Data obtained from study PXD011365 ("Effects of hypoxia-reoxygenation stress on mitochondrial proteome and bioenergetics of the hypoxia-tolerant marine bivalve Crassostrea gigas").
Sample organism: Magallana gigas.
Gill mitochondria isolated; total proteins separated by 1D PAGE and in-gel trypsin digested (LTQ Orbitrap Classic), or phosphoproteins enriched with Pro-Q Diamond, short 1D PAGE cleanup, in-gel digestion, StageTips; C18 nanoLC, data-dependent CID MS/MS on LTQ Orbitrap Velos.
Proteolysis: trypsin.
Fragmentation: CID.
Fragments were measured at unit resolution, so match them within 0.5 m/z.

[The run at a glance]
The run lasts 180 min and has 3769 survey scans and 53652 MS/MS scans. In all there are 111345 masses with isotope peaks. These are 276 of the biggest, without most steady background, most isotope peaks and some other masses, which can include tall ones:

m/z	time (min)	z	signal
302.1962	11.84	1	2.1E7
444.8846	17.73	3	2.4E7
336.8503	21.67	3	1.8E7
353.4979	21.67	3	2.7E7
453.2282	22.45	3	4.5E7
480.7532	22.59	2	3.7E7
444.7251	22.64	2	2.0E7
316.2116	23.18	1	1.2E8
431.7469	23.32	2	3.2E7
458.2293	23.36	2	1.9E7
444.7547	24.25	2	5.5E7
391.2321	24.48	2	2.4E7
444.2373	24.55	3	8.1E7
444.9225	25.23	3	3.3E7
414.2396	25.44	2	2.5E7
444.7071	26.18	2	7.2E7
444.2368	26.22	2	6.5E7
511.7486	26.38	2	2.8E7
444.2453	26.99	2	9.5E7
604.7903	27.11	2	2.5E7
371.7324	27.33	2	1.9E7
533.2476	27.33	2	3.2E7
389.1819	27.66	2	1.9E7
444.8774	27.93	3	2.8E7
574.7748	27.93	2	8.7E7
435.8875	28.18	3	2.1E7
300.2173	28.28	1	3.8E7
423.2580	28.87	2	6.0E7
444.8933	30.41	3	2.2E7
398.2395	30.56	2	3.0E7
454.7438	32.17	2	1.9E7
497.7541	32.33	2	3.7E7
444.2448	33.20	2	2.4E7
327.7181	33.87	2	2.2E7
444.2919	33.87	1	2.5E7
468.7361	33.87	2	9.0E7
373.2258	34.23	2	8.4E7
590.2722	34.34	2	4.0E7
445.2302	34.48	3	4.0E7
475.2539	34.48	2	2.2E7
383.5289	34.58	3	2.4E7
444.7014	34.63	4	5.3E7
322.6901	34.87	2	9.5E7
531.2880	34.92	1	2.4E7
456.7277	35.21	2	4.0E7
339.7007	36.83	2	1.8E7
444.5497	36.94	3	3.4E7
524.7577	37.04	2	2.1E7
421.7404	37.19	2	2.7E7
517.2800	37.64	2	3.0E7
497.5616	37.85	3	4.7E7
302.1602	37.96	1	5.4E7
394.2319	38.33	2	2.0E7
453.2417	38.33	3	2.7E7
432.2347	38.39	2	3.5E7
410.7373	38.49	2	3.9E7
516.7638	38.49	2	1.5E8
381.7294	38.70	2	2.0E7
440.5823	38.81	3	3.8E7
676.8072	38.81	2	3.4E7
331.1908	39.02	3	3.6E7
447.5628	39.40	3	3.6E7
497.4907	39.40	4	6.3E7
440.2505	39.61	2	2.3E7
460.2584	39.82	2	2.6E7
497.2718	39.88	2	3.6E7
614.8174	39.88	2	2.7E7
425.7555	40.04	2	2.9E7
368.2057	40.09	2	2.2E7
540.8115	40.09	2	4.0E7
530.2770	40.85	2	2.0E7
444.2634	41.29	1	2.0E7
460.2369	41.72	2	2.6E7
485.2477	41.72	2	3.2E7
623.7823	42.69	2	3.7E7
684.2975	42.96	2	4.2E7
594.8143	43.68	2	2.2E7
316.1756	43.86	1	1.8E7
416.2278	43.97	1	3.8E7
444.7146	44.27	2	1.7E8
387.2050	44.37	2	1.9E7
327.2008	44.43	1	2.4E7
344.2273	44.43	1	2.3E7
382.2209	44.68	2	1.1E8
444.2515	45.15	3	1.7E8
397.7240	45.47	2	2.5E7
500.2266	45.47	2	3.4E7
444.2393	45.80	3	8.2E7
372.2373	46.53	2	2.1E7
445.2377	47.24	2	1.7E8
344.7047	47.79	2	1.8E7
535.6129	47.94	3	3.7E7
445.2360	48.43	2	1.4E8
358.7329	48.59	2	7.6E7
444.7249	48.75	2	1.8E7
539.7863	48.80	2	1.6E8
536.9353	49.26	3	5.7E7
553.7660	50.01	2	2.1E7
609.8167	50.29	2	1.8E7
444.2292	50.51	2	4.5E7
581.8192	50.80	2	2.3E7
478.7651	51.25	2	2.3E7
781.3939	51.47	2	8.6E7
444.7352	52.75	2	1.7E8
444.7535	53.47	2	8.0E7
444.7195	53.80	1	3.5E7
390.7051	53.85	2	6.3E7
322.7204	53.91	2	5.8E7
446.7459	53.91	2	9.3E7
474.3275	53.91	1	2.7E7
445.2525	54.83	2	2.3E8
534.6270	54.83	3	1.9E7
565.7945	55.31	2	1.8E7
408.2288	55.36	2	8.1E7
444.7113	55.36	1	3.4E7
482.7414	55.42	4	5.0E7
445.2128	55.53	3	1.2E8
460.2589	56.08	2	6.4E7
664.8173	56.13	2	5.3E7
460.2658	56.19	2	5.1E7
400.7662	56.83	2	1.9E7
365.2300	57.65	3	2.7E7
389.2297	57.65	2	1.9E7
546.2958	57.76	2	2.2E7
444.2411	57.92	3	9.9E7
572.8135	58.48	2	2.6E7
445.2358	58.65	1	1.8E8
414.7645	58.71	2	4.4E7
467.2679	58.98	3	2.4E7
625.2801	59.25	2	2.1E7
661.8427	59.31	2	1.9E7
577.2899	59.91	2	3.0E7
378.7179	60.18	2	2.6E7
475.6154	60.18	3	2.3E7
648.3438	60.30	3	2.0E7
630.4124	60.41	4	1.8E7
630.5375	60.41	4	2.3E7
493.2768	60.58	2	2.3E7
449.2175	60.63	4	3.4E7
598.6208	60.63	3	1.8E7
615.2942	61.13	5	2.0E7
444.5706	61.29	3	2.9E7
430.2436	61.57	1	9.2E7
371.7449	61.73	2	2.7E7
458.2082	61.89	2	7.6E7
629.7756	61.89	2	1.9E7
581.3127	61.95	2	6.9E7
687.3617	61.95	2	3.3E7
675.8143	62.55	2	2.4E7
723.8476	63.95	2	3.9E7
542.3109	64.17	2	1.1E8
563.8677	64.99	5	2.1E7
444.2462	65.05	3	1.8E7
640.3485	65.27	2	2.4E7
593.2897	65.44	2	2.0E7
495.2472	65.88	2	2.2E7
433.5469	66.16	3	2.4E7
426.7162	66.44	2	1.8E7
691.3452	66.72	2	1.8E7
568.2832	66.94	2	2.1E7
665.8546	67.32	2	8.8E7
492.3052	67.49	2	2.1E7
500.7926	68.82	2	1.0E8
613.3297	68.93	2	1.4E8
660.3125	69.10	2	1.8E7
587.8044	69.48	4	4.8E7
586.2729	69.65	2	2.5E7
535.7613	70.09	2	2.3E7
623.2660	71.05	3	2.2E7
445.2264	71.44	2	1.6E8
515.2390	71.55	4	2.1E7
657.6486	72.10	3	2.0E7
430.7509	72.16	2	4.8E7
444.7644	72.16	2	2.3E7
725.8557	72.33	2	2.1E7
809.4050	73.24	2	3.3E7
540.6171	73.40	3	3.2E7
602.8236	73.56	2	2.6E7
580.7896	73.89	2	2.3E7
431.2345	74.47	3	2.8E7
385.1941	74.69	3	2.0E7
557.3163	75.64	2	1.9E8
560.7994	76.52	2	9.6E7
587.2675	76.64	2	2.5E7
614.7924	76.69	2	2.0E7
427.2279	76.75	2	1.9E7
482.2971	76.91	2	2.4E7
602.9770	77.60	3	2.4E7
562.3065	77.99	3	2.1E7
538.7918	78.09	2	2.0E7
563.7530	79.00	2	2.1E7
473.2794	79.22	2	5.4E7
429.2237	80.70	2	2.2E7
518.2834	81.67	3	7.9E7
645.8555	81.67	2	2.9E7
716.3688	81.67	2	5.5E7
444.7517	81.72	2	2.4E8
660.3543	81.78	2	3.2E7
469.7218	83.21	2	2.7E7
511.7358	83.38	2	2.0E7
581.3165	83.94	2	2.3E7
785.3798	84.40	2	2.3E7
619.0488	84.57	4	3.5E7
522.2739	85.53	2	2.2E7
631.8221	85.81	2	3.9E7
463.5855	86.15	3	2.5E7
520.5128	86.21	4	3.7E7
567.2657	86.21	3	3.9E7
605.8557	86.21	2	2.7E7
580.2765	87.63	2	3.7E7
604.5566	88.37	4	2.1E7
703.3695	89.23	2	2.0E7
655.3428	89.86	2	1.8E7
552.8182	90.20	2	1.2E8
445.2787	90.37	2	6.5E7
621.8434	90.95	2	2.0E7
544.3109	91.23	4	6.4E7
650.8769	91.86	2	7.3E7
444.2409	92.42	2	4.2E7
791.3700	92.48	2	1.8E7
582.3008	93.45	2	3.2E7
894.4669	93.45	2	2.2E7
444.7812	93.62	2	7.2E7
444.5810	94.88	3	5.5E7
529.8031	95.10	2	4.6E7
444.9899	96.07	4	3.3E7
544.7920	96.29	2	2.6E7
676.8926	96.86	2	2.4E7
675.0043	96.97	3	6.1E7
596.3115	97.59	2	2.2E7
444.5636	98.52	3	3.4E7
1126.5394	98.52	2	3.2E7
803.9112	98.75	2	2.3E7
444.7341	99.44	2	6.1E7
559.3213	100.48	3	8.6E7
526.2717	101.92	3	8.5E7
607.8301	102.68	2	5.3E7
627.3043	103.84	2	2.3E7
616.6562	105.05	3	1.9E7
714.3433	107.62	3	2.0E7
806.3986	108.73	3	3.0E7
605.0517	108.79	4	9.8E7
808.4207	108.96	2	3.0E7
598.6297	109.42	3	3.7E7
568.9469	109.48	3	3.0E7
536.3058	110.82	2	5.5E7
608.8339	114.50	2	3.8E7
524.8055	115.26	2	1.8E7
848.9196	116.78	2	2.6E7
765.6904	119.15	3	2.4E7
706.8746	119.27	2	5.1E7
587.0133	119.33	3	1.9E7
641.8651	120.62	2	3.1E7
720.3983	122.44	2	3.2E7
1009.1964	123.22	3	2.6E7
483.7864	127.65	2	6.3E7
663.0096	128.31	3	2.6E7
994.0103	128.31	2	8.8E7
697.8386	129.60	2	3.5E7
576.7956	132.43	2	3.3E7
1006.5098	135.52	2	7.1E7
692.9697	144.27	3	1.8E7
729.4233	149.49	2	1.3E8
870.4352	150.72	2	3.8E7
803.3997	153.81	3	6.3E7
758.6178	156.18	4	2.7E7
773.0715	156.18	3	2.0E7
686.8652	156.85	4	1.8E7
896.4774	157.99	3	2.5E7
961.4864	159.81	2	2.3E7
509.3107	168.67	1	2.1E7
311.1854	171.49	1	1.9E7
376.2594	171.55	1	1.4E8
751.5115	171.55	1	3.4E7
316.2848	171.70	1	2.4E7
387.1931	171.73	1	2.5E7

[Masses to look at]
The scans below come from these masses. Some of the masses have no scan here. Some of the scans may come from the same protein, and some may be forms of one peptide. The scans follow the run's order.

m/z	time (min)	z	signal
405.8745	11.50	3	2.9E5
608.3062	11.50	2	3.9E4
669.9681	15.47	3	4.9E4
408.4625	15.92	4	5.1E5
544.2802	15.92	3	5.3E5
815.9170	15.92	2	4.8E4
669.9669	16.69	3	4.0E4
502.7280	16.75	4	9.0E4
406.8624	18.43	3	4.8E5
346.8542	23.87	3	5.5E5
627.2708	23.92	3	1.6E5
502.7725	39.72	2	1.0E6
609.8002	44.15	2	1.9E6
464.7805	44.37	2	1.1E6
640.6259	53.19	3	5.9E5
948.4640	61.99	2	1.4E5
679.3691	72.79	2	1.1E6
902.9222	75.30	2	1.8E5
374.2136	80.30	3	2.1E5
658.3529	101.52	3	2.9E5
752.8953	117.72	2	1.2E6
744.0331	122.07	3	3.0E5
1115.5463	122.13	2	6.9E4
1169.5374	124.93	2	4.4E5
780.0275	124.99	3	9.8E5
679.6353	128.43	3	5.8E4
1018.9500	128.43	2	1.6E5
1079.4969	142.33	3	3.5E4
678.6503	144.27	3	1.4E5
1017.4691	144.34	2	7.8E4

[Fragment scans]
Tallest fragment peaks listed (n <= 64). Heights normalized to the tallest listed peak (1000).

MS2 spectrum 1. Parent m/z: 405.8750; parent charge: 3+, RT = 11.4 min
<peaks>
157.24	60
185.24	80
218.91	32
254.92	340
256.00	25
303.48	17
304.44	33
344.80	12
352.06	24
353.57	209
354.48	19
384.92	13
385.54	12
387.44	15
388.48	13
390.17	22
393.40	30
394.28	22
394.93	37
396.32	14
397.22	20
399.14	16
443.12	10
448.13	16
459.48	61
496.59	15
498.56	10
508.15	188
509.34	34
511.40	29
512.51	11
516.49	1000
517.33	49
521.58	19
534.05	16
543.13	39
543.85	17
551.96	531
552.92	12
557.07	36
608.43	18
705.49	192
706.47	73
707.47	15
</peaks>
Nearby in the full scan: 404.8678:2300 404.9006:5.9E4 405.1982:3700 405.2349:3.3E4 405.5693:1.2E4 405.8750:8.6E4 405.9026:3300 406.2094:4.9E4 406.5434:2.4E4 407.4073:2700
Likeliest peptide: LANERDNVER (0.99)
Marked peaks:
- 185.24: b_2
- 304.44: y_2
- 394.93: y_6++
- 459.48: y_7++
- 508.15: y_8-NH3++
- 516.49: y_8++
- 551.96: y_9++

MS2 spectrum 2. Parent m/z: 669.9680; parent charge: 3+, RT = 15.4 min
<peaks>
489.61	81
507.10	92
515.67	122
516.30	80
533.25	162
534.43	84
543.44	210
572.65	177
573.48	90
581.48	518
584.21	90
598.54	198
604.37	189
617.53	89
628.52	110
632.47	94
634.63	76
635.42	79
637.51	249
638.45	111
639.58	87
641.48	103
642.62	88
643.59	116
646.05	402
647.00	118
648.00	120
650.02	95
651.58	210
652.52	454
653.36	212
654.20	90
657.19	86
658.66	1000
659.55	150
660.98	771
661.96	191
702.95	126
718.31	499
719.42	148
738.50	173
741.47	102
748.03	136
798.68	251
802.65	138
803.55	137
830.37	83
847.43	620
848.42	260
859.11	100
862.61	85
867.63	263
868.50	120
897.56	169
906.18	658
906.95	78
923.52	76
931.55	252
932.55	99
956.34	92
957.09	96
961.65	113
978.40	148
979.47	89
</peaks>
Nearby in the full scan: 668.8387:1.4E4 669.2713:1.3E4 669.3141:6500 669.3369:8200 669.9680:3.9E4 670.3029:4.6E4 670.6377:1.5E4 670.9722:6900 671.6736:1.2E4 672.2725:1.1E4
Likeliest peptide: KKTEEDANNMENAEEQK (0.99)
Marked peaks:
- 533.25: y_4
- 581.48: b_10++
- 604.37: y_5
- 646.05: b_11++
- 702.95: b_12++
- 718.31: y_6
- 719.42: y_6 M+1
- 738.50: b_13++
- 847.43: y_7
- 848.42: y_7 M+1
- 867.63: b_15++ or y_15-H2O++
- 931.55: b_16++ or y_16-H2O++
- 978.40: y_8
- 979.47: y_8 M+1

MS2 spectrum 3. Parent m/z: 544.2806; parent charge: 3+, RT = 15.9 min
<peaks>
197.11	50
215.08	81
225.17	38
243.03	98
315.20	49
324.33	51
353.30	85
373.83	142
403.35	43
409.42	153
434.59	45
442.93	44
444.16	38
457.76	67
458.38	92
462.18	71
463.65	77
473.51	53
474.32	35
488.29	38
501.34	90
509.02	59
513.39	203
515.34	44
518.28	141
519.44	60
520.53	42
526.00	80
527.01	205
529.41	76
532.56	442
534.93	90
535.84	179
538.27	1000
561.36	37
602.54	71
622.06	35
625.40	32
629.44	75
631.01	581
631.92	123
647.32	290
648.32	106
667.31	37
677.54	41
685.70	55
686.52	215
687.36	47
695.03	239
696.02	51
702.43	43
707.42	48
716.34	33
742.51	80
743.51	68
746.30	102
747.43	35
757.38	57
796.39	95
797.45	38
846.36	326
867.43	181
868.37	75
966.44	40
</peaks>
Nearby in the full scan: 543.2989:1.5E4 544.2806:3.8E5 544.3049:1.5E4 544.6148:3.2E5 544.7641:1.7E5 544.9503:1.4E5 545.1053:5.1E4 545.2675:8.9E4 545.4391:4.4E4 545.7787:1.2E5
Likeliest peptide: ELQGKEEAVEDQKK (0.99)
Marked peaks:
- 215.08: a_2
- 225.17: b_2-H2O
- 243.03: b_2
- 373.83: y_6++
- 403.35: y_3
- 409.42: y_7++
- 501.34: y_13+++ or y_4-NH3
- 518.28: y_4
- 519.44: y_4 M+1
- 631.01: y_11++
- 647.32: y_5
- 648.32: y_5 M+1
- 667.31: b_6-H2O
- 695.03: y_12++
- 746.30: y_6
- 747.43: y_6 M+1
- 796.39: b_7-H2O
- 797.45: b_7-H2O M+1
- 867.43: b_8-H2O

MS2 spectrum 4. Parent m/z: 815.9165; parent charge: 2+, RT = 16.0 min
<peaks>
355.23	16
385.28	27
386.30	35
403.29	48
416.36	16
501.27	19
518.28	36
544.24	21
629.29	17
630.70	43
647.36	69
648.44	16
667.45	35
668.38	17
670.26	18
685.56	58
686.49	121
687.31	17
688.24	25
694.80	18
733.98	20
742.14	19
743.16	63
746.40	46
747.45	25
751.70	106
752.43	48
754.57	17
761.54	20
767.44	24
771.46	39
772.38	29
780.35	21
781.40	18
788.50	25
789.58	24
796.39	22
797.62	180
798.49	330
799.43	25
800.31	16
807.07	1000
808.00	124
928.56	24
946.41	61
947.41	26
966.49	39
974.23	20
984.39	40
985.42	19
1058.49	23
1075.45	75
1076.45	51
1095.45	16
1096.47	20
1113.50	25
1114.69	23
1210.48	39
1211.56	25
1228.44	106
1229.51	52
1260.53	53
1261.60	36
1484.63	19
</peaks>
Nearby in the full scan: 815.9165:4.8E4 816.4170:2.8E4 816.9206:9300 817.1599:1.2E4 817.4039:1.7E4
The same neutral mass as scan 3, at another charge and at about the same time. Shared peaks include scan 3's y_3, y_4, y_5 and y_6.
Likeliest peptide: ELQGKEEAVEDQKK (0.99)
Marked peaks:
- 385.28: y_3-H2O
- 386.30: y_3-NH3
- 403.29: y_3
- 518.28: y_4
- 647.36: y_5
- 648.44: y_5 M+1
- 667.45: b_6-H2O
- 746.40: y_6
- 747.45: y_6 M+1
- 751.70: y_13++
- 796.39: b_7-H2O
- 807.07: parent-H2O++
- 928.56: y_8-H2O
- 946.41: y_8
- 947.41: y_8 M+1
- 966.49: b_9-H2O
- 984.39: b_9
- 985.42: b_9 M+1
- 1058.49: y_9-NH3
- 1075.45: y_9
- 1076.45: y_9 M+1
- 1096.47: b_10-NH3
- 1113.50: b_10
- 1210.48: b_11-H2O
- 1228.44: b_11
- 1229.51: b_11 M+1
- 1260.53: y_11
- 1261.60: y_11 M+1

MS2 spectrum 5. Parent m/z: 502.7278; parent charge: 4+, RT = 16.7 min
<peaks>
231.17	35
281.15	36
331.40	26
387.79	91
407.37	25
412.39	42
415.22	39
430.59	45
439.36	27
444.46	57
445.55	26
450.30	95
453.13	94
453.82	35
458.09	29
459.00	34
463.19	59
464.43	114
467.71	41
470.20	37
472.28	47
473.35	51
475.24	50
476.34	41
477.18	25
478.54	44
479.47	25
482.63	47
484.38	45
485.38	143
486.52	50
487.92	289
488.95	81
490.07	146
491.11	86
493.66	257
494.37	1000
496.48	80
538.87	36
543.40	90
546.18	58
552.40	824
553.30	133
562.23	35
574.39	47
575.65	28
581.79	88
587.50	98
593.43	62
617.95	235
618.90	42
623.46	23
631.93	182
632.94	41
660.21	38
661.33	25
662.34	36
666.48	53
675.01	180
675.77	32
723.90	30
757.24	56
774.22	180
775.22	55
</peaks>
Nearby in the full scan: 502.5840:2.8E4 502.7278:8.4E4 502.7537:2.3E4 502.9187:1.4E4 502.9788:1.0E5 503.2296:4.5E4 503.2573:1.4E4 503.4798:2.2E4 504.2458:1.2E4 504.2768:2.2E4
Likeliest peptide: TEEDANNMENAEEQKKK (0.99)
Marked peaks:
- 231.17: b_2
- 387.79: b_7++
- 453.13: b_8++
- 475.24: b_4
- 487.92: y_8++
- 543.40: y_9-H2O++
- 546.18: b_5
- 552.40: y_9++
- 617.95: y_10++
- 675.01: y_11++ or b_12++
- 774.22: b_7
- 775.22: b_7 M+1

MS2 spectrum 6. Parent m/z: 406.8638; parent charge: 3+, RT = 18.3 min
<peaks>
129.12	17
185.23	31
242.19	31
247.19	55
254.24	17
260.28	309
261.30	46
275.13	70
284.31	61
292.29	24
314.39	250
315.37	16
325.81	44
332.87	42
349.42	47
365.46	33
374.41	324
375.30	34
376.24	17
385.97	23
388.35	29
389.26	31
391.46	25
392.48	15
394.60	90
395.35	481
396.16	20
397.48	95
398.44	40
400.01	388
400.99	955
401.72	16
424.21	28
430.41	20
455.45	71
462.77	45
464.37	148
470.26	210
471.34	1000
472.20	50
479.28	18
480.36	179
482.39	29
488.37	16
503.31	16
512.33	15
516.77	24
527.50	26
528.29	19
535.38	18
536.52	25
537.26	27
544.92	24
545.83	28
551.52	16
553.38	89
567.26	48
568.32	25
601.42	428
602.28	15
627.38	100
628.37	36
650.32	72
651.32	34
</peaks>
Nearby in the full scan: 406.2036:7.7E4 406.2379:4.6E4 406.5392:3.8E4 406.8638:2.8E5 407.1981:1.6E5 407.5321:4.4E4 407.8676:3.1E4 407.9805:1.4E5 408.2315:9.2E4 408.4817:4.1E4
Likeliest peptide: QYETNAHDLK (0.99)
Marked peaks:
- 260.28: y_2
- 400.01: y_7++
- 400.99: parent-H2O+++
- 464.37: y_8++
- 471.34: b_8-H2O++
- 480.36: b_8++
- 545.83: y_9++

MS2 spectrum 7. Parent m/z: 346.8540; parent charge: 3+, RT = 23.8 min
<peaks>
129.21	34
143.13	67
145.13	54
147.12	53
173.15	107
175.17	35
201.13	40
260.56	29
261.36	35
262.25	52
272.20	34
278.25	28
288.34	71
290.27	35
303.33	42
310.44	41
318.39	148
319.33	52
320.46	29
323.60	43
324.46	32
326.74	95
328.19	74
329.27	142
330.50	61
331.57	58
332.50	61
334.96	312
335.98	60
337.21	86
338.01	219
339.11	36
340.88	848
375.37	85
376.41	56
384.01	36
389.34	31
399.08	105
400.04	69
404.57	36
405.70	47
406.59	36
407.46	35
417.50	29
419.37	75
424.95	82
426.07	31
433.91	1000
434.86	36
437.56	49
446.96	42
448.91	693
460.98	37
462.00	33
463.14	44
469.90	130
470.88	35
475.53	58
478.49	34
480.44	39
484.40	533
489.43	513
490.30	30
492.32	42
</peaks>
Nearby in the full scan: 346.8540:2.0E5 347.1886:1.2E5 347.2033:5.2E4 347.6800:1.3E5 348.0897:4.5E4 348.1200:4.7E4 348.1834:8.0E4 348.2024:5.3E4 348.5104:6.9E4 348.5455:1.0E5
Likeliest peptide: ATDKTFIDK (0.98)
Marked peaks:
- 173.15: b_2
- 340.88: parent-H2O+++
- 375.37: y_3
- 424.95: y_7-H2O++
- 433.91: y_7++
- 484.40: y_8++

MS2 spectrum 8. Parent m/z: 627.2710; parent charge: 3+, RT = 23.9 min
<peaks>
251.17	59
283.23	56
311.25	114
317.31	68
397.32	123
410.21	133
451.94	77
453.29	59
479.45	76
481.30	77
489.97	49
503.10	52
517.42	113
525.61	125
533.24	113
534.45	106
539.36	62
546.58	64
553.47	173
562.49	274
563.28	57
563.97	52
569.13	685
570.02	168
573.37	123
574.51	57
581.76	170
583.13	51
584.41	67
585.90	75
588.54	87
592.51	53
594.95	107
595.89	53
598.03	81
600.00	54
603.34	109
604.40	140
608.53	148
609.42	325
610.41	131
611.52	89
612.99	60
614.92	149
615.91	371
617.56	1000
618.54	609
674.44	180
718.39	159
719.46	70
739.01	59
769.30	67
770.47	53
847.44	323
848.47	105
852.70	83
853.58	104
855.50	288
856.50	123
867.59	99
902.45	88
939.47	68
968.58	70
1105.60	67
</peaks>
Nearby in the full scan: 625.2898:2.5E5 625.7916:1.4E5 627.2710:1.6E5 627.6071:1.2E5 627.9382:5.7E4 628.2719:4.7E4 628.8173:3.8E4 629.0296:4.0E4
Against scan 2, this peptide measures about 128.09 Da lighter. Shared peaks include that scan's y_4, y_5, y_6 and y_7. Shifted by that mass, divided by the ion's charge: that scan's b_10++ to 517.42 (b_9++ here), b_11++ to 581.76 (b_10++ here).
Likeliest peptide: KTEEDANNMENAEEQK (0.99)
Marked peaks:
- 451.94: b_8++
- 489.97: y_8++
- 517.42: b_9++
- 533.24: y_4
- 581.76: b_10++
- 594.95: y_10-H2O++
- 603.34: b_5
- 604.40: y_5
- 674.44: b_6 or b_12++
- 718.39: y_6
- 719.46: y_6 M+1
- 739.01: b_13++
- 847.44: y_7
- 848.47: y_7 M+1
- 867.59: b_15++ or y_15-H2O++
- 902.45: b_8

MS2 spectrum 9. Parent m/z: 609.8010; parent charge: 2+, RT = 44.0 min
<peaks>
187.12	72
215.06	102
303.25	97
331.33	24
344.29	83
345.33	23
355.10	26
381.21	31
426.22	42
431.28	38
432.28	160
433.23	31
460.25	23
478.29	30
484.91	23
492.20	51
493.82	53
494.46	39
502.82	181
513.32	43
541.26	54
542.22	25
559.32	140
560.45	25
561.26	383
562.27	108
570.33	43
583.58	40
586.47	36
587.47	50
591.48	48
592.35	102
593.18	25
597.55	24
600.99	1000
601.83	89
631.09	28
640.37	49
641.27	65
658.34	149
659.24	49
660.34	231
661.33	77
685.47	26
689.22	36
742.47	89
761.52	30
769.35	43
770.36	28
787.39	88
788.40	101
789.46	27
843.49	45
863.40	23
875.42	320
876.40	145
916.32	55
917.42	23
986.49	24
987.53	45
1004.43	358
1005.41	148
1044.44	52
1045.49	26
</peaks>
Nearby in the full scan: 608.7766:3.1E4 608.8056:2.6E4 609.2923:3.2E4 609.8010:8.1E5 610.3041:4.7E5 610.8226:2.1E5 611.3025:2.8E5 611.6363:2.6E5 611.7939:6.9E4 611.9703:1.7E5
Likeliest peptide: TLESQVEEQR (0.99)
Marked peaks:
- 187.12: a_2
- 215.06: b_2
- 303.25: y_2
- 344.29: b_3
- 431.28: b_4
- 432.28: y_3
- 433.23: y_3 M+1
- 502.82: y_8++
- 541.26: b_5-H2O
- 559.32: b_5
- 560.45: b_5 M+1
- 561.26: y_4
- 562.27: y_4 M+1
- 600.99: parent-H2O++
- 640.37: b_6-H2O
- 641.27: b_6-NH3
- 658.34: b_6
- 659.24: b_6 M+1
- 660.34: y_5
- 661.33: y_5 M+1
- 769.35: b_7-H2O
- 787.39: b_7
- 788.40: y_6
- 789.46: y_6 M+1
- 875.42: y_7
- 876.40: y_7 M+1
- 986.49: y_8-H2O
- 987.53: y_8-NH3
- 1004.43: y_8
- 1005.41: y_8 M+1
- 1044.44: b_9
- 1045.49: b_9 M+1

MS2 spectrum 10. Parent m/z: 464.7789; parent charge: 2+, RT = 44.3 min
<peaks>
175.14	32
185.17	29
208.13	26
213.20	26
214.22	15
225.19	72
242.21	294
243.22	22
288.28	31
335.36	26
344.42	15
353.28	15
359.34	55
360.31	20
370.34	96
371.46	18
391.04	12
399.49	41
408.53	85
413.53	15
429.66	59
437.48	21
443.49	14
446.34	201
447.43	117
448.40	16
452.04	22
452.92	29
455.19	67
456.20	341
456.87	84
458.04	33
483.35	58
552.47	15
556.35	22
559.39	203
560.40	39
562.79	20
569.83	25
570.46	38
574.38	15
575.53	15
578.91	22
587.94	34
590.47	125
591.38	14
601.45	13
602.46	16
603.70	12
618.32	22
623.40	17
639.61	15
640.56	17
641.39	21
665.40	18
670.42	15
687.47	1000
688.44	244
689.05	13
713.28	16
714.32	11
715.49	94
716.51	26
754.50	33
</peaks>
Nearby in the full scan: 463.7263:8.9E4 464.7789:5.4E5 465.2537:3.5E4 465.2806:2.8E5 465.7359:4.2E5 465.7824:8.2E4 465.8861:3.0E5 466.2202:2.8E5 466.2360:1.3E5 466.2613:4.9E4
Likeliest peptide: LQQLSAIR (0.90)
Marked peaks:
- 175.14: y_1
- 225.19: b_2-NH3
- 242.21: b_2
- 288.28: y_2
- 359.34: y_3
- 370.34: b_3
- 371.46: b_3 M+1
- 408.53: y_7++
- 446.34: y_4
- 456.20: parent-H2O++
- 483.35: b_4
- 559.39: y_5
- 560.40: y_5 M+1
- 570.46: b_5
- 641.39: b_6
- 687.47: y_6
- 688.44: y_6 M+1
- 754.50: b_7

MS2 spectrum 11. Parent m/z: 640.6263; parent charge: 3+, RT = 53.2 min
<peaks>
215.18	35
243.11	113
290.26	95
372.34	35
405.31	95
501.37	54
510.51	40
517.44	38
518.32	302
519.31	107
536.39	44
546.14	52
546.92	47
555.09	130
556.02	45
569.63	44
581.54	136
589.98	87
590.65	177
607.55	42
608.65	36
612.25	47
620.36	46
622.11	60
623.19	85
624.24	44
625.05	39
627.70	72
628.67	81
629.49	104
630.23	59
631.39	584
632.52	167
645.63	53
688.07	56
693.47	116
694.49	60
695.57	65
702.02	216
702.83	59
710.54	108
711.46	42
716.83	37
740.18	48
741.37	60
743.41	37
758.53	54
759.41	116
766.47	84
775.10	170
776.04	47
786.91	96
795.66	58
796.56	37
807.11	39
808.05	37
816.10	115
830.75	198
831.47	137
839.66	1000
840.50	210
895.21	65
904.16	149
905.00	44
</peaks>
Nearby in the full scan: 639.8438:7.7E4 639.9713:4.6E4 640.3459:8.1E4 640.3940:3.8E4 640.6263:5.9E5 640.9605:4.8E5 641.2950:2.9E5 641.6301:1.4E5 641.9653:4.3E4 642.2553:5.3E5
Likeliest peptide: IEEEEEKC(+57.02)NQLIDDR (0.99)
Marked peaks:
- 215.18: a_2
- 243.11: b_2
- 290.26: y_2
- 372.34: b_3
- 405.31: y_3
- 517.44: y_8++
- 518.32: y_4
- 519.31: y_4 M+1
- 581.54: y_9++ or b_9++
- 630.23: b_5
- 631.39: y_5
- 632.52: y_5 M+1
- 702.02: b_11++
- 710.54: y_11++
- 758.53: b_12++
- 759.41: y_6 or b_6
- 775.10: y_12++
- 816.10: b_13++
- 839.66: y_13++
- 904.16: y_14++

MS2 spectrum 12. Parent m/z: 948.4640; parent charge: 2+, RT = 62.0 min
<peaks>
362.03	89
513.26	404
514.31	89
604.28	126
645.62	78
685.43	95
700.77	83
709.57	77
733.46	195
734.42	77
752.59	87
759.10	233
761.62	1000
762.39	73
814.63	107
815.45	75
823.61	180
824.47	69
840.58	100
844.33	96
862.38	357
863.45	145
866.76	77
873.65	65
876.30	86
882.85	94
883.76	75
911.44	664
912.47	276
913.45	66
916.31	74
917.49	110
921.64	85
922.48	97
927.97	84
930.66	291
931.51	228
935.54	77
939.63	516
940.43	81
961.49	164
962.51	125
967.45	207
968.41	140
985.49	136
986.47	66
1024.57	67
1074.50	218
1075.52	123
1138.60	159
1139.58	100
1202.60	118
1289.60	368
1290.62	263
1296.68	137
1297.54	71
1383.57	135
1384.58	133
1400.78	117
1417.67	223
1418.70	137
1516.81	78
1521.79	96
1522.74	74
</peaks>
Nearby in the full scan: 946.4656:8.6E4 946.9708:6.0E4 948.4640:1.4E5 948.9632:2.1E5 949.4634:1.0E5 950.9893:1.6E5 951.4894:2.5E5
Likeliest peptide: YSEVQSQLVEEEEKAK (0.99)
Marked peaks:
- 362.03: b_3-H2O
- 604.28: y_5
- 709.57: y_12++
- 733.46: y_6
- 734.42: y_6 M+1
- 759.10: y_13++
- 823.61: y_14++
- 844.33: y_7-H2O
- 862.38: y_7
- 863.45: y_7 M+1
- 917.49: b_8-H2O
- 935.54: b_8
- 939.63: parent-H2O++
- 961.49: y_8
- 962.51: y_8 M+1
- 1074.50: y_9
- 1075.52: y_9 M+1
- 1202.60: y_10
- 1289.60: y_11
- 1290.62: y_11 M+1
- 1417.67: y_12
- 1418.70: y_12 M+1
- 1516.81: y_13

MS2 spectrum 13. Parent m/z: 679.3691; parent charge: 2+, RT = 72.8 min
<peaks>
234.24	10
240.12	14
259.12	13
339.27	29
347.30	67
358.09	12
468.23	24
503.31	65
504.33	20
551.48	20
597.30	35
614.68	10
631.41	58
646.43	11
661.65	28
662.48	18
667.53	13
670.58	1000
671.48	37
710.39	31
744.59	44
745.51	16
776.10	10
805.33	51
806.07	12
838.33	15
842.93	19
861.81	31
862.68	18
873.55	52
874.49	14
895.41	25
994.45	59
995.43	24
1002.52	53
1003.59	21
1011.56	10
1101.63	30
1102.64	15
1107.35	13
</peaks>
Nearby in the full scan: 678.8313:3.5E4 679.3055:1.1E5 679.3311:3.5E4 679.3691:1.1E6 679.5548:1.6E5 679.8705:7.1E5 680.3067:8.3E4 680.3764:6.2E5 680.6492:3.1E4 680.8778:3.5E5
Likeliest peptide: QQVEELQGVLSK (0.99)
Marked peaks:
- 240.12: b_2-NH3
- 339.27: b_3-NH3
- 347.30: y_3
- 468.23: b_4-NH3
- 503.31: y_5
- 504.33: y_5 M+1
- 597.30: b_5-NH3
- 631.41: y_6
- 670.58: parent-H2O++
- 710.39: b_6-NH3
- 744.59: y_7
- 745.51: y_7 M+1
- 873.55: y_8
- 874.49: y_8 M+1
- 895.41: b_8-NH3
- 994.45: b_9-NH3
- 995.43: b_9-NH3 M+1
- 1002.52: y_9
- 1003.59: y_9 M+1
- 1011.56: b_9
- 1101.63: y_10
- 1102.64: y_10 M+1

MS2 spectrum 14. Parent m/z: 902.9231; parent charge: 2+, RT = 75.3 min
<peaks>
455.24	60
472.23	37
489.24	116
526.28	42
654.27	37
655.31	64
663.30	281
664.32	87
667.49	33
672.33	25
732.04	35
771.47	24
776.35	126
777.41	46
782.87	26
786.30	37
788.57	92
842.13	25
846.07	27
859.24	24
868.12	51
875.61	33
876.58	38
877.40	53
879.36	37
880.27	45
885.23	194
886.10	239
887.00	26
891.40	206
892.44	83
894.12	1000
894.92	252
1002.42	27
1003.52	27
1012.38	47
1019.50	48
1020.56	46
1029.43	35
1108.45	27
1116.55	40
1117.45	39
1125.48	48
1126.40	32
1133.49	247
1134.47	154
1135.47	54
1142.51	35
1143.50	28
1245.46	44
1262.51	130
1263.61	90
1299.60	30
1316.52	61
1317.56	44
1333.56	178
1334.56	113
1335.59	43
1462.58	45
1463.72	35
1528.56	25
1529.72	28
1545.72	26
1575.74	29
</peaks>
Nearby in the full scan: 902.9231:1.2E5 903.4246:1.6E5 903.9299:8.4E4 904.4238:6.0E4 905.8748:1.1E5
Likeliest peptide: QTLEAENQDLC(+71.04)NDLK (0.90)
Marked peaks:
- 455.24: b_4-NH3
- 489.24: y_4
- 526.28: b_5-NH3
- 654.27: b_6-H2O
- 655.31: b_6-NH3
- 663.30: y_5
- 664.32: y_5 M+1
- 672.33: b_6
- 776.35: y_6
- 777.41: y_6 M+1
- 786.30: b_7
- 788.57: y_13++
- 891.40: y_7
- 892.44: y_7 M+1
- 894.12: parent-H2O++
- 1002.42: y_8-NH3
- 1012.38: b_9-NH3
- 1019.50: y_8
- 1029.43: b_9
- 1116.55: y_9-NH3
- 1125.48: b_10-NH3
- 1126.40: b_10-NH3 M+1
- 1133.49: y_9
- 1134.47: y_9 M+1
- 1142.51: b_10
- 1143.50: b_10 M+1
- 1245.46: y_10-NH3
- 1262.51: y_10
- 1263.61: y_10 M+1
- 1299.60: b_11-NH3
- 1333.56: y_11
- 1334.56: y_11 M+1
- 1462.58: y_12
- 1463.72: y_12 M+1
- 1528.56: b_13-NH3
- 1529.72: b_13-NH3 M+1
- 1545.72: b_13
- 1575.74: y_13

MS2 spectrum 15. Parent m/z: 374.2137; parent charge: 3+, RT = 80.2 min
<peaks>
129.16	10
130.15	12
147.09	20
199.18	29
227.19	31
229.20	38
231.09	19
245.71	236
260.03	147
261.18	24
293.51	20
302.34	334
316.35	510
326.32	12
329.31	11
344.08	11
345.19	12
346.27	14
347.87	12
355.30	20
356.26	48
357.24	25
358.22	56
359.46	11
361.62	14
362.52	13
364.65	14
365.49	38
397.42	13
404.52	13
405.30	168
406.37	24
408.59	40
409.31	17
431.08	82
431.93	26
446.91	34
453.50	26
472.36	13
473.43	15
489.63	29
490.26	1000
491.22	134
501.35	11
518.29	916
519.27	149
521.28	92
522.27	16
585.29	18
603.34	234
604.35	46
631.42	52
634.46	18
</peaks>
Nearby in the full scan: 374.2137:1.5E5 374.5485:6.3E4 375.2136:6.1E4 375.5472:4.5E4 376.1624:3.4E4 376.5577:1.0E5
Likeliest peptide: KEFLLDDIK (0.99)
Marked peaks:
- 245.71: y_4++
- 260.03: b_4++ or y_2
- 302.34: y_5++
- 316.35: b_5++
- 358.22: y_3-NH3
- 405.30: b_3
- 406.37: b_3 M+1
- 431.08: b_7++
- 490.26: y_4
- 491.22: y_4 M+1
- 518.29: b_4
- 519.27: b_4 M+1
- 603.34: y_5
- 604.35: y_5 M+1
- 631.42: b_5

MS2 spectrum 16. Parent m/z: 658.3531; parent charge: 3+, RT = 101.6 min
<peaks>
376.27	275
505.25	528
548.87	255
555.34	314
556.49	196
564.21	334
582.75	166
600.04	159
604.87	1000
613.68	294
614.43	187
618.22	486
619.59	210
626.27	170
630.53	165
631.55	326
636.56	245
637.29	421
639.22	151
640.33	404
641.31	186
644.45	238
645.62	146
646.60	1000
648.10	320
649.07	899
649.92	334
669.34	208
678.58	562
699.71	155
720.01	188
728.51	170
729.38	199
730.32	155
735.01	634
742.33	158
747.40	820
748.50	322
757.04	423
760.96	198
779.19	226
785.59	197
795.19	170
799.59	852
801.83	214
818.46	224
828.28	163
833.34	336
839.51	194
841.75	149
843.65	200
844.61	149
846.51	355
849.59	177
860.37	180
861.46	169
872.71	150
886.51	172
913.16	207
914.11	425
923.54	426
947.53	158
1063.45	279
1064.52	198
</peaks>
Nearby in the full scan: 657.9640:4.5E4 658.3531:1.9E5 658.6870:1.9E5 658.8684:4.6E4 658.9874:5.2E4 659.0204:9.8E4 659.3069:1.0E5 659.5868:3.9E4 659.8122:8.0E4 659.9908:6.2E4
Likeliest peptide: KLQAEVEDLTVELETQK (0.99)
Marked peaks:
- 376.27: y_3
- 505.25: y_4
- 564.21: b_10++
- 618.22: y_5
- 669.34: b_6 or b_12-H2O++
- 678.58: b_12++
- 729.38: y_6-H2O
- 735.01: b_13++
- 747.40: y_6
- 748.50: y_6 M+1
- 799.59: b_14++
- 846.51: y_7
- 914.11: b_16++
- 947.53: y_8

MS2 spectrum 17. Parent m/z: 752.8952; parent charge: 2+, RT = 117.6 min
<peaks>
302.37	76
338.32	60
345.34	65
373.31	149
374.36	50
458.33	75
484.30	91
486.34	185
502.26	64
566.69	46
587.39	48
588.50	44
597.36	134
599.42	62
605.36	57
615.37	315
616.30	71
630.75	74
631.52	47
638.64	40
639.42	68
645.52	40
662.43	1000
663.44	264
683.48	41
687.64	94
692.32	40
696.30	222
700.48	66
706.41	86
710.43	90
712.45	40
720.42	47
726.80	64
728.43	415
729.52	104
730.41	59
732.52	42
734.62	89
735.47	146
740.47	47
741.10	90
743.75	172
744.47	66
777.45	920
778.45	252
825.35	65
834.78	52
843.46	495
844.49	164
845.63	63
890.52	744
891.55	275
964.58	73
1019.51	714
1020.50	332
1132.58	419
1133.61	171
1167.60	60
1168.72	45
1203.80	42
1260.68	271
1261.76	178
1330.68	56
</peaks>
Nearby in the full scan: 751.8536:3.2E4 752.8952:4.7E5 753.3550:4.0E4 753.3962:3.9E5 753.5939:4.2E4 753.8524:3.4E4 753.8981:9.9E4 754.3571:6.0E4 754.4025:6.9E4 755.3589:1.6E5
Likeliest peptide: MIGALELDPNLYR (0.99)
Marked peaks:
- 338.32: y_2
- 345.34: a_4
- 373.31: b_4
- 374.36: b_4 M+1
- 458.33: a_5
- 486.34: b_5
- 587.39: a_6
- 597.36: b_6-H2O
- 615.37: b_6
- 616.30: b_6 M+1
- 662.43: y_5
- 663.44: y_5 M+1
- 687.64: y_12++
- 700.48: a_7
- 710.43: b_7-H2O
- 728.43: b_7
- 729.52: b_7 M+1
- 743.75: parent-H2O++
- 777.45: y_6
- 778.45: y_6 M+1
- 843.46: b_8
- 844.49: b_8 M+1
- 890.52: y_7
- 891.55: y_7 M+1
- 1019.51: y_8
- 1020.50: y_8 M+1
- 1132.58: y_9
- 1133.61: y_9 M+1
- 1167.60: b_11
- 1168.72: b_11 M+1
- 1203.80: y_10
- 1260.68: y_11
- 1261.76: y_11 M+1
- 1330.68: b_12

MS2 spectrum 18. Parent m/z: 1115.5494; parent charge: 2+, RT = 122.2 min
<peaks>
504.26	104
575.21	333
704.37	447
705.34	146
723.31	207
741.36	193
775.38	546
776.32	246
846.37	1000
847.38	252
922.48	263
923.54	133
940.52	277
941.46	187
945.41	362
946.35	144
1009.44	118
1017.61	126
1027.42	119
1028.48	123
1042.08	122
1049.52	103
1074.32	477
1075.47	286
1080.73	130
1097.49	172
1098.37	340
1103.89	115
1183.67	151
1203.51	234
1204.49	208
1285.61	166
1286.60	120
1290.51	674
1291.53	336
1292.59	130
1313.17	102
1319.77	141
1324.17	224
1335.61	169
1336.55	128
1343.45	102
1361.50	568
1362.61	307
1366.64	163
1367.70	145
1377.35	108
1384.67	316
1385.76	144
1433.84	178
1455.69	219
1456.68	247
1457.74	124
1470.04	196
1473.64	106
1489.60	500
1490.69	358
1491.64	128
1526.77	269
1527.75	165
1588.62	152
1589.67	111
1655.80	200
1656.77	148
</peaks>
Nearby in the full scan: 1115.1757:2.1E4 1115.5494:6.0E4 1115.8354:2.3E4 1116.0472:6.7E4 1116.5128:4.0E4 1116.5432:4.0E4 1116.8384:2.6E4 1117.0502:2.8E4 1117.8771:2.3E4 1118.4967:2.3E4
Likeliest peptide: SILAEQVQASEEVAAEAEEAR (0.99)
Marked peaks:
- 504.26: y_4
- 575.21: y_5
- 704.37: y_6
- 705.34: y_6 M+1
- 723.31: b_7-H2O
- 741.36: b_7
- 775.38: y_7
- 776.32: y_7 M+1
- 846.37: y_8
- 847.38: y_8 M+1
- 922.48: b_9-H2O
- 923.54: b_9-H2O M+1
- 940.52: b_9
- 941.46: b_9 M+1
- 945.41: y_9
- 946.35: y_9 M+1
- 1009.44: b_10-H2O
- 1027.42: b_10
- 1074.32: y_10
- 1075.47: y_10 M+1
- 1203.51: y_11
- 1204.49: y_11 M+1
- 1285.61: b_12
- 1286.60: b_12 M+1
- 1290.51: y_12
- 1291.53: y_12 M+1
- 1361.50: y_13
- 1362.61: y_13 M+1
- 1366.64: b_13-H2O
- 1367.70: b_13-H2O M+1
- 1384.67: b_13
- 1385.76: b_13 M+1
- 1455.69: b_14
- 1456.68: b_14 M+1
- 1489.60: y_14
- 1490.69: y_14 M+1
- 1526.77: b_15
- 1527.75: b_15 M+1
- 1588.62: y_15
- 1589.67: y_15 M+1
- 1655.80: b_16
- 1656.77: b_16 M+1

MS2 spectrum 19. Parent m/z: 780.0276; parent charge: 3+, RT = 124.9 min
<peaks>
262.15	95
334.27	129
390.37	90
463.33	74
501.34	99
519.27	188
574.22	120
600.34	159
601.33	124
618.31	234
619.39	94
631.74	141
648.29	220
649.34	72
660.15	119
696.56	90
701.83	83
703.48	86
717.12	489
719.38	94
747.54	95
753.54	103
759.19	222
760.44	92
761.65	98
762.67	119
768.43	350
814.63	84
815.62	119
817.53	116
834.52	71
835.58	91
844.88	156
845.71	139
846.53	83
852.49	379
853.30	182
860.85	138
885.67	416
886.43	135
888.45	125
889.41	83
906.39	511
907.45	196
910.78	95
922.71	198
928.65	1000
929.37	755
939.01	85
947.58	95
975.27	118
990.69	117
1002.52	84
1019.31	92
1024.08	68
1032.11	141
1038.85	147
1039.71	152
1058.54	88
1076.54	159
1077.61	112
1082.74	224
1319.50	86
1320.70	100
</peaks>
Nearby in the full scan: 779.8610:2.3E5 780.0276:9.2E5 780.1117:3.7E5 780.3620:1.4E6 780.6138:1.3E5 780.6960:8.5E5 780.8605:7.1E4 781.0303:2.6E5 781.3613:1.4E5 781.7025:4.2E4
Likeliest peptide: FQQTITDLEDQLEEEEQSR (0.99)
Marked peaks:
- 262.15: y_2
- 519.27: y_4
- 574.22: y_9++
- 600.34: b_5-H2O
- 618.31: b_5
- 619.39: b_5 M+1
- 631.74: y_10++
- 648.29: y_5
- 649.34: y_5 M+1
- 696.56: y_11++
- 717.12: b_12++
- 719.38: b_6
- 834.52: b_7
- 860.85: y_14++
- 906.39: y_7
- 907.45: y_7 M+1
- 947.58: b_8
- 975.27: b_16++
- 1032.11: y_17++
- 1058.54: b_9-H2O
- 1076.54: b_9
- 1077.61: b_9 M+1
- 1082.74: b_18++

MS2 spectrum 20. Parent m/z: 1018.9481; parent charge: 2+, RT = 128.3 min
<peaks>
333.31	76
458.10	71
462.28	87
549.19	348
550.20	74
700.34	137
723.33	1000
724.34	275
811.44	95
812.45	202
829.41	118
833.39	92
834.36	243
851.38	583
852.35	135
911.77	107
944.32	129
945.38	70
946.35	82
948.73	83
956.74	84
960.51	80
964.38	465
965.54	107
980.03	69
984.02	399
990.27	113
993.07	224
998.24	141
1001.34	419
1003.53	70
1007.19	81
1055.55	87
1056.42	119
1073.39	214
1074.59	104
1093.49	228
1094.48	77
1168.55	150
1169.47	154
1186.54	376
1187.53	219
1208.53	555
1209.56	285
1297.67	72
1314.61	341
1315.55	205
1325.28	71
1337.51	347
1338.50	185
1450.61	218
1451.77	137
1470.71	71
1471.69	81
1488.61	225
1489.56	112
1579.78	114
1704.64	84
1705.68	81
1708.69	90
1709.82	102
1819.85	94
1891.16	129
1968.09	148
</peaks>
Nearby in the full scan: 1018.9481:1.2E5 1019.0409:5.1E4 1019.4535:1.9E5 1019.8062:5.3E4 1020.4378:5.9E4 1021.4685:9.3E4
Likeliest peptide: NTIEELEDELQC(+71.04)SEDAK (0.90)
Marked peaks:
- 333.31: y_3
- 458.10: b_4
- 462.28: y_4
- 549.19: y_5
- 550.20: y_5 M+1
- 700.34: b_6
- 723.33: y_6
- 724.34: y_6 M+1
- 811.44: b_7-H2O
- 812.45: b_7-NH3
- 829.41: b_7
- 833.39: y_7-H2O
- 834.36: y_7-NH3
- 851.38: y_7
- 852.35: y_7 M+1
- 944.32: b_8
- 945.38: b_8 M+1
- 946.35: y_8-H2O
- 964.38: y_8
- 965.54: y_8 M+1
- 1056.42: b_9-NH3
- 1073.39: b_9
- 1093.49: y_9
- 1094.48: y_9 M+1
- 1168.55: b_10-H2O
- 1169.47: b_10-NH3
- 1186.54: b_10
- 1187.53: b_10 M+1
- 1208.53: y_10
- 1209.56: y_10 M+1
- 1297.67: b_11-NH3
- 1314.61: b_11
- 1315.55: b_11 M+1
- 1337.51: y_11
- 1338.50: y_11 M+1
- 1450.61: y_12
- 1451.77: y_12 M+1
- 1470.71: b_12-H2O
- 1471.69: b_12-NH3
- 1488.61: b_12
- 1489.56: b_12 M+1
- 1579.78: y_13
- 1704.64: b_14
- 1705.68: b_14 M+1
- 1708.69: y_14
- 1709.82: y_14 M+1
- 1819.85: b_15

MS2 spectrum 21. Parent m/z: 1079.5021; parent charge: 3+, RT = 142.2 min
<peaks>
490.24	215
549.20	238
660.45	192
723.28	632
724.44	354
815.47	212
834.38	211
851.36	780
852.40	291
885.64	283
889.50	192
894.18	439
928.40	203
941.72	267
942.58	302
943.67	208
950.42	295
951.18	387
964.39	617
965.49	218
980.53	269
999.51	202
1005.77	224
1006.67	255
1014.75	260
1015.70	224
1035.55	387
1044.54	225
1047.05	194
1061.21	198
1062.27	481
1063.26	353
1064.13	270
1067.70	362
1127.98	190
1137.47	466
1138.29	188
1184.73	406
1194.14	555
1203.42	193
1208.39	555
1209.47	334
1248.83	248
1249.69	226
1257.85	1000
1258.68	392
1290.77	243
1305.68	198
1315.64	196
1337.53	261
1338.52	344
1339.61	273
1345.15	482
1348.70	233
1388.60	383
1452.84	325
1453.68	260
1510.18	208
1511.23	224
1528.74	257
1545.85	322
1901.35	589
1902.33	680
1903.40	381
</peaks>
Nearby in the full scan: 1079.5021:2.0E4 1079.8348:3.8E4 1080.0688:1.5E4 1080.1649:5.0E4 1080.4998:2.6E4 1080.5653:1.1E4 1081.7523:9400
Against scan 20, the neutral mass is about 1199.60 Da heavier. Shared peaks include scan 20's y_5, y_6, y_7, y_8, y_10 and y_11.
Likeliest peptide: TLESQVEEQRNTIEELEDELQC(+71.04)SEDAK (0.90)
Marked peaks:
- 549.20: y_5
- 723.28: y_6
- 724.44: y_6 M+1
- 834.38: y_7-NH3
- 851.36: y_7
- 852.40: y_7 M+1
- 894.18: b_15++
- 941.72: b_16-H2O++
- 950.42: b_16++
- 964.39: y_8
- 965.49: y_8 M+1
- 1044.54: b_9
- 1127.98: b_19-H2O++
- 1137.47: b_19++
- 1184.73: b_20-H2O++
- 1208.39: y_10
- 1209.47: y_10 M+1
- 1248.83: b_21-H2O++
- 1257.85: b_21++
- 1337.53: y_11
- 1388.60: b_23++
- 1452.84: b_24++
- 1510.18: b_25++
- 1528.74: b_13
- 1545.85: b_26++

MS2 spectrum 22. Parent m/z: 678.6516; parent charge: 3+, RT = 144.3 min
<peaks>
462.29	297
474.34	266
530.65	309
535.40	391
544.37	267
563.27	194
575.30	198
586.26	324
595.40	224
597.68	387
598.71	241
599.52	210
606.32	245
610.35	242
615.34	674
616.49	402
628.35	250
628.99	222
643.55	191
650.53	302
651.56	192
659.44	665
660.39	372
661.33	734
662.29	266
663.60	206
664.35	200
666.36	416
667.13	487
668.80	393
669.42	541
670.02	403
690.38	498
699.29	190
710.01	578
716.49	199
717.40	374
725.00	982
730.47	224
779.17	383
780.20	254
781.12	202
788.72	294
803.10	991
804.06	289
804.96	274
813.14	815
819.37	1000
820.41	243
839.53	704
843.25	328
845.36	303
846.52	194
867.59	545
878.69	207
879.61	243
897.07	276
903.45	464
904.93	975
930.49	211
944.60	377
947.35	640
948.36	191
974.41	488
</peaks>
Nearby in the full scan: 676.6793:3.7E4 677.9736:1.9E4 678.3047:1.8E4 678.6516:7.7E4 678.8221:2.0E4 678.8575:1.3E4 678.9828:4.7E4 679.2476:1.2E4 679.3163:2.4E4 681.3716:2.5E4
Likeliest peptide: DLQTQMQELQEDLDAEK (0.99)
Marked peaks:
- 462.29: y_4
- 474.34: y_8++
- 530.65: y_9++
- 544.37: b_9++
- 575.30: y_5
- 586.26: b_5
- 595.40: y_10++
- 659.44: y_11++
- 690.38: y_6
- 699.29: b_6-H2O
- 717.40: b_6
- 725.00: y_12++
- 730.47: b_12++
- 788.72: y_13++
- 819.37: y_7
- 820.41: y_7 M+1
- 839.53: y_14++
- 845.36: b_7
- 846.52: b_7 M+1
- 903.45: y_15++
- 944.60: b_16++
- 947.35: y_8
- 948.36: y_8 M+1
- 974.41: b_8

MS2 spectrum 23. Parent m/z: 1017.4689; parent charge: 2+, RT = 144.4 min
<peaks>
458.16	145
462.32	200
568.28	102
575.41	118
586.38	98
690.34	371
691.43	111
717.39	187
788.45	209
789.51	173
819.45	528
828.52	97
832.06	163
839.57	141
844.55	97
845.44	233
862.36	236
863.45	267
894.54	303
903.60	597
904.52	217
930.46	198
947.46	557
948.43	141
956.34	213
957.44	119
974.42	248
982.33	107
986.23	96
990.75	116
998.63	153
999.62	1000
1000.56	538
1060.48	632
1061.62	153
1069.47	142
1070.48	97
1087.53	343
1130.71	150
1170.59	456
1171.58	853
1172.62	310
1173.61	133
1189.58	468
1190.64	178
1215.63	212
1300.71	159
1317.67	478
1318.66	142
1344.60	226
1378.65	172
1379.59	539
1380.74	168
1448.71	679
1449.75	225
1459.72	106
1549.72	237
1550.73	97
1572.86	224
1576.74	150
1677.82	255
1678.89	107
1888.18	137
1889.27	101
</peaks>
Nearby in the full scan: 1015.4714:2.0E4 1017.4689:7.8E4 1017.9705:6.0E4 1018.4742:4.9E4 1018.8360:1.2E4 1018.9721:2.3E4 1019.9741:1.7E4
The same neutral mass as scan 22, in a different charge state and at about the same time. Shared peaks include that scan's b_8, y_4, y_5, y_6, y_7, y_8, y_14++ and y_15++.
Likeliest peptide: DLQTQMQELQEDLDAEK (0.99)
Marked peaks:
- 458.16: b_4
- 462.32: y_4
- 568.28: b_5-H2O
- 575.41: y_5
- 586.38: b_5
- 690.34: y_6
- 691.43: y_6 M+1
- 717.39: b_6
- 819.45: y_7
- 828.52: b_7-NH3
- 839.57: y_14++
- 845.44: b_7
- 894.54: y_15-H2O++
- 903.60: y_15++
- 930.46: y_8-NH3
- 947.46: y_8
- 948.43: y_8 M+1
- 974.42: b_8
- 1060.48: y_9
- 1061.62: y_9 M+1
- 1069.47: b_9-H2O
- 1087.53: b_9
- 1189.58: y_10
- 1190.64: y_10 M+1
- 1215.63: b_10
- 1300.71: y_11-NH3
- 1317.67: y_11
- 1318.66: y_11 M+1
- 1344.60: b_11
- 1448.71: y_12
- 1449.75: y_12 M+1
- 1459.72: b_12
- 1572.86: b_13
- 1576.74: y_13
- 1677.82: y_14
- 1678.89: y_14 M+1

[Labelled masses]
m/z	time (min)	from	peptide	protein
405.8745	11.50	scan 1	LANERDNVER	Myosin heavy chain, non-muscle (K1QXX7)
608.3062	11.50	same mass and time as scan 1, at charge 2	LANERDNVER	Myosin heavy chain, non-muscle (K1QXX7)
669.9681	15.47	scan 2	KKTEEDANNMENAEEQK	Myosin heavy chain, non-muscle (K1QXX7)
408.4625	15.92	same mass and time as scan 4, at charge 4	ELQGKEEAVEDQKK	Myosin heavy chain, non-muscle (K1QXX7)
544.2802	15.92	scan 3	ELQGKEEAVEDQKK	Myosin heavy chain, non-muscle (K1QXX7)
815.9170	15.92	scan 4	ELQGKEEAVEDQKK	Myosin heavy chain, non-muscle (K1QXX7)
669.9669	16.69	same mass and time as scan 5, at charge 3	TEEDANNMENAEEQKKK	Myosin heavy chain, non-muscle (K1QXX7)
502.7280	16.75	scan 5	TEEDANNMENAEEQKKK	Myosin heavy chain, non-muscle (K1QXX7)
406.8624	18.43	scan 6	QYETNAHDLK	Myosin heavy chain, non-muscle (K1QXX7)
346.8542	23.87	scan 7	ATDKTFIDK	Myosin heavy chain, non-muscle (K1QXX7)
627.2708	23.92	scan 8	KTEEDANNMENAEEQK	Myosin heavy chain, non-muscle (K1QXX7)
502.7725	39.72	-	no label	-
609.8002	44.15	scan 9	TLESQVEEQR	Myosin heavy chain, non-muscle (K1QXX7)
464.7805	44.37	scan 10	LQQLSAIR	Myosin heavy chain, non-muscle (K1QXX7)
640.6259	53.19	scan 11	IEEEEEKC(+57.02)NQLIDDR	Myosin heavy chain, non-muscle (K1QXX7)
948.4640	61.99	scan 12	YSEVQSQLVEEEEKAK	Myosin heavy chain, non-muscle (K1QXX7)
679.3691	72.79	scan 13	QQVEELQGVLSK	Myosin heavy chain, non-muscle (K1QXX7)
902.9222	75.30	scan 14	QTLEAENQDLC(+71.04)NDLK	Myosin heavy chain, non-muscle (K1QXX7)
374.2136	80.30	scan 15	KEFLLDDIK	Myosin heavy chain, non-muscle (K1QXX7)
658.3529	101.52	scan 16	KLQAEVEDLTVELETQK	Myosin heavy chain, non-muscle (K1QXX7)
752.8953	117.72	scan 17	MIGALELDPNLYR	Myosin heavy chain, non-muscle (K1QXX7)
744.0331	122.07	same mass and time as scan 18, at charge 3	SILAEQVQASEEVAAEAEEAR	Myosin heavy chain, non-muscle (K1QXX7)
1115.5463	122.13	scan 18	SILAEQVQASEEVAAEAEEAR	Myosin heavy chain, non-muscle (K1QXX7)
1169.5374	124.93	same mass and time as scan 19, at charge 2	FQQTITDLEDQLEEEEQSR	Myosin heavy chain, non-muscle (K1QXX7)
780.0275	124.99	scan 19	FQQTITDLEDQLEEEEQSR	Myosin heavy chain, non-muscle (K1QXX7)
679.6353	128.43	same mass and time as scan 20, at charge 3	NTIEELEDELQC(+71.04)SEDAK	Myosin heavy chain, non-muscle (K1QXX7)
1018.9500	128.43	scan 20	NTIEELEDELQC(+71.04)SEDAK	Myosin heavy chain, non-muscle (K1QXX7)
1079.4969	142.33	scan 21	TLESQVEEQRNTIEELEDELQC(+71.04)SEDAK	Myosin heavy chain, non-muscle (K1QXX7)
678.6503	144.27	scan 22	DLQTQMQELQEDLDAEK	Myosin heavy chain, non-muscle (K1QXX7)
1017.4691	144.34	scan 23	DLQTQMQELQEDLDAEK	Myosin heavy chain, non-muscle (K1QXX7)

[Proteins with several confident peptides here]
- Scans 1, 2, 3, 4, 5, 6, 7, 8, 9, 10, 11, 12, 13, 14, 15, 16, 17, 18, 19, 20, 21, 22 and 23: 21 peptides of Myosin heavy chain, non-muscle (CGI_10008717, K1QXX7, Magallana gigas). These scans cover residues 68-76, 313-321, 514-526, 574-581, 654-674, 695-709, 712-730, 772-787, 840-851, 879-895, 953-962, 991-1005, 1142-1160, 1188-1204, 1231-1240, 1300-1326 and 1343-1356 of its 1727 residues.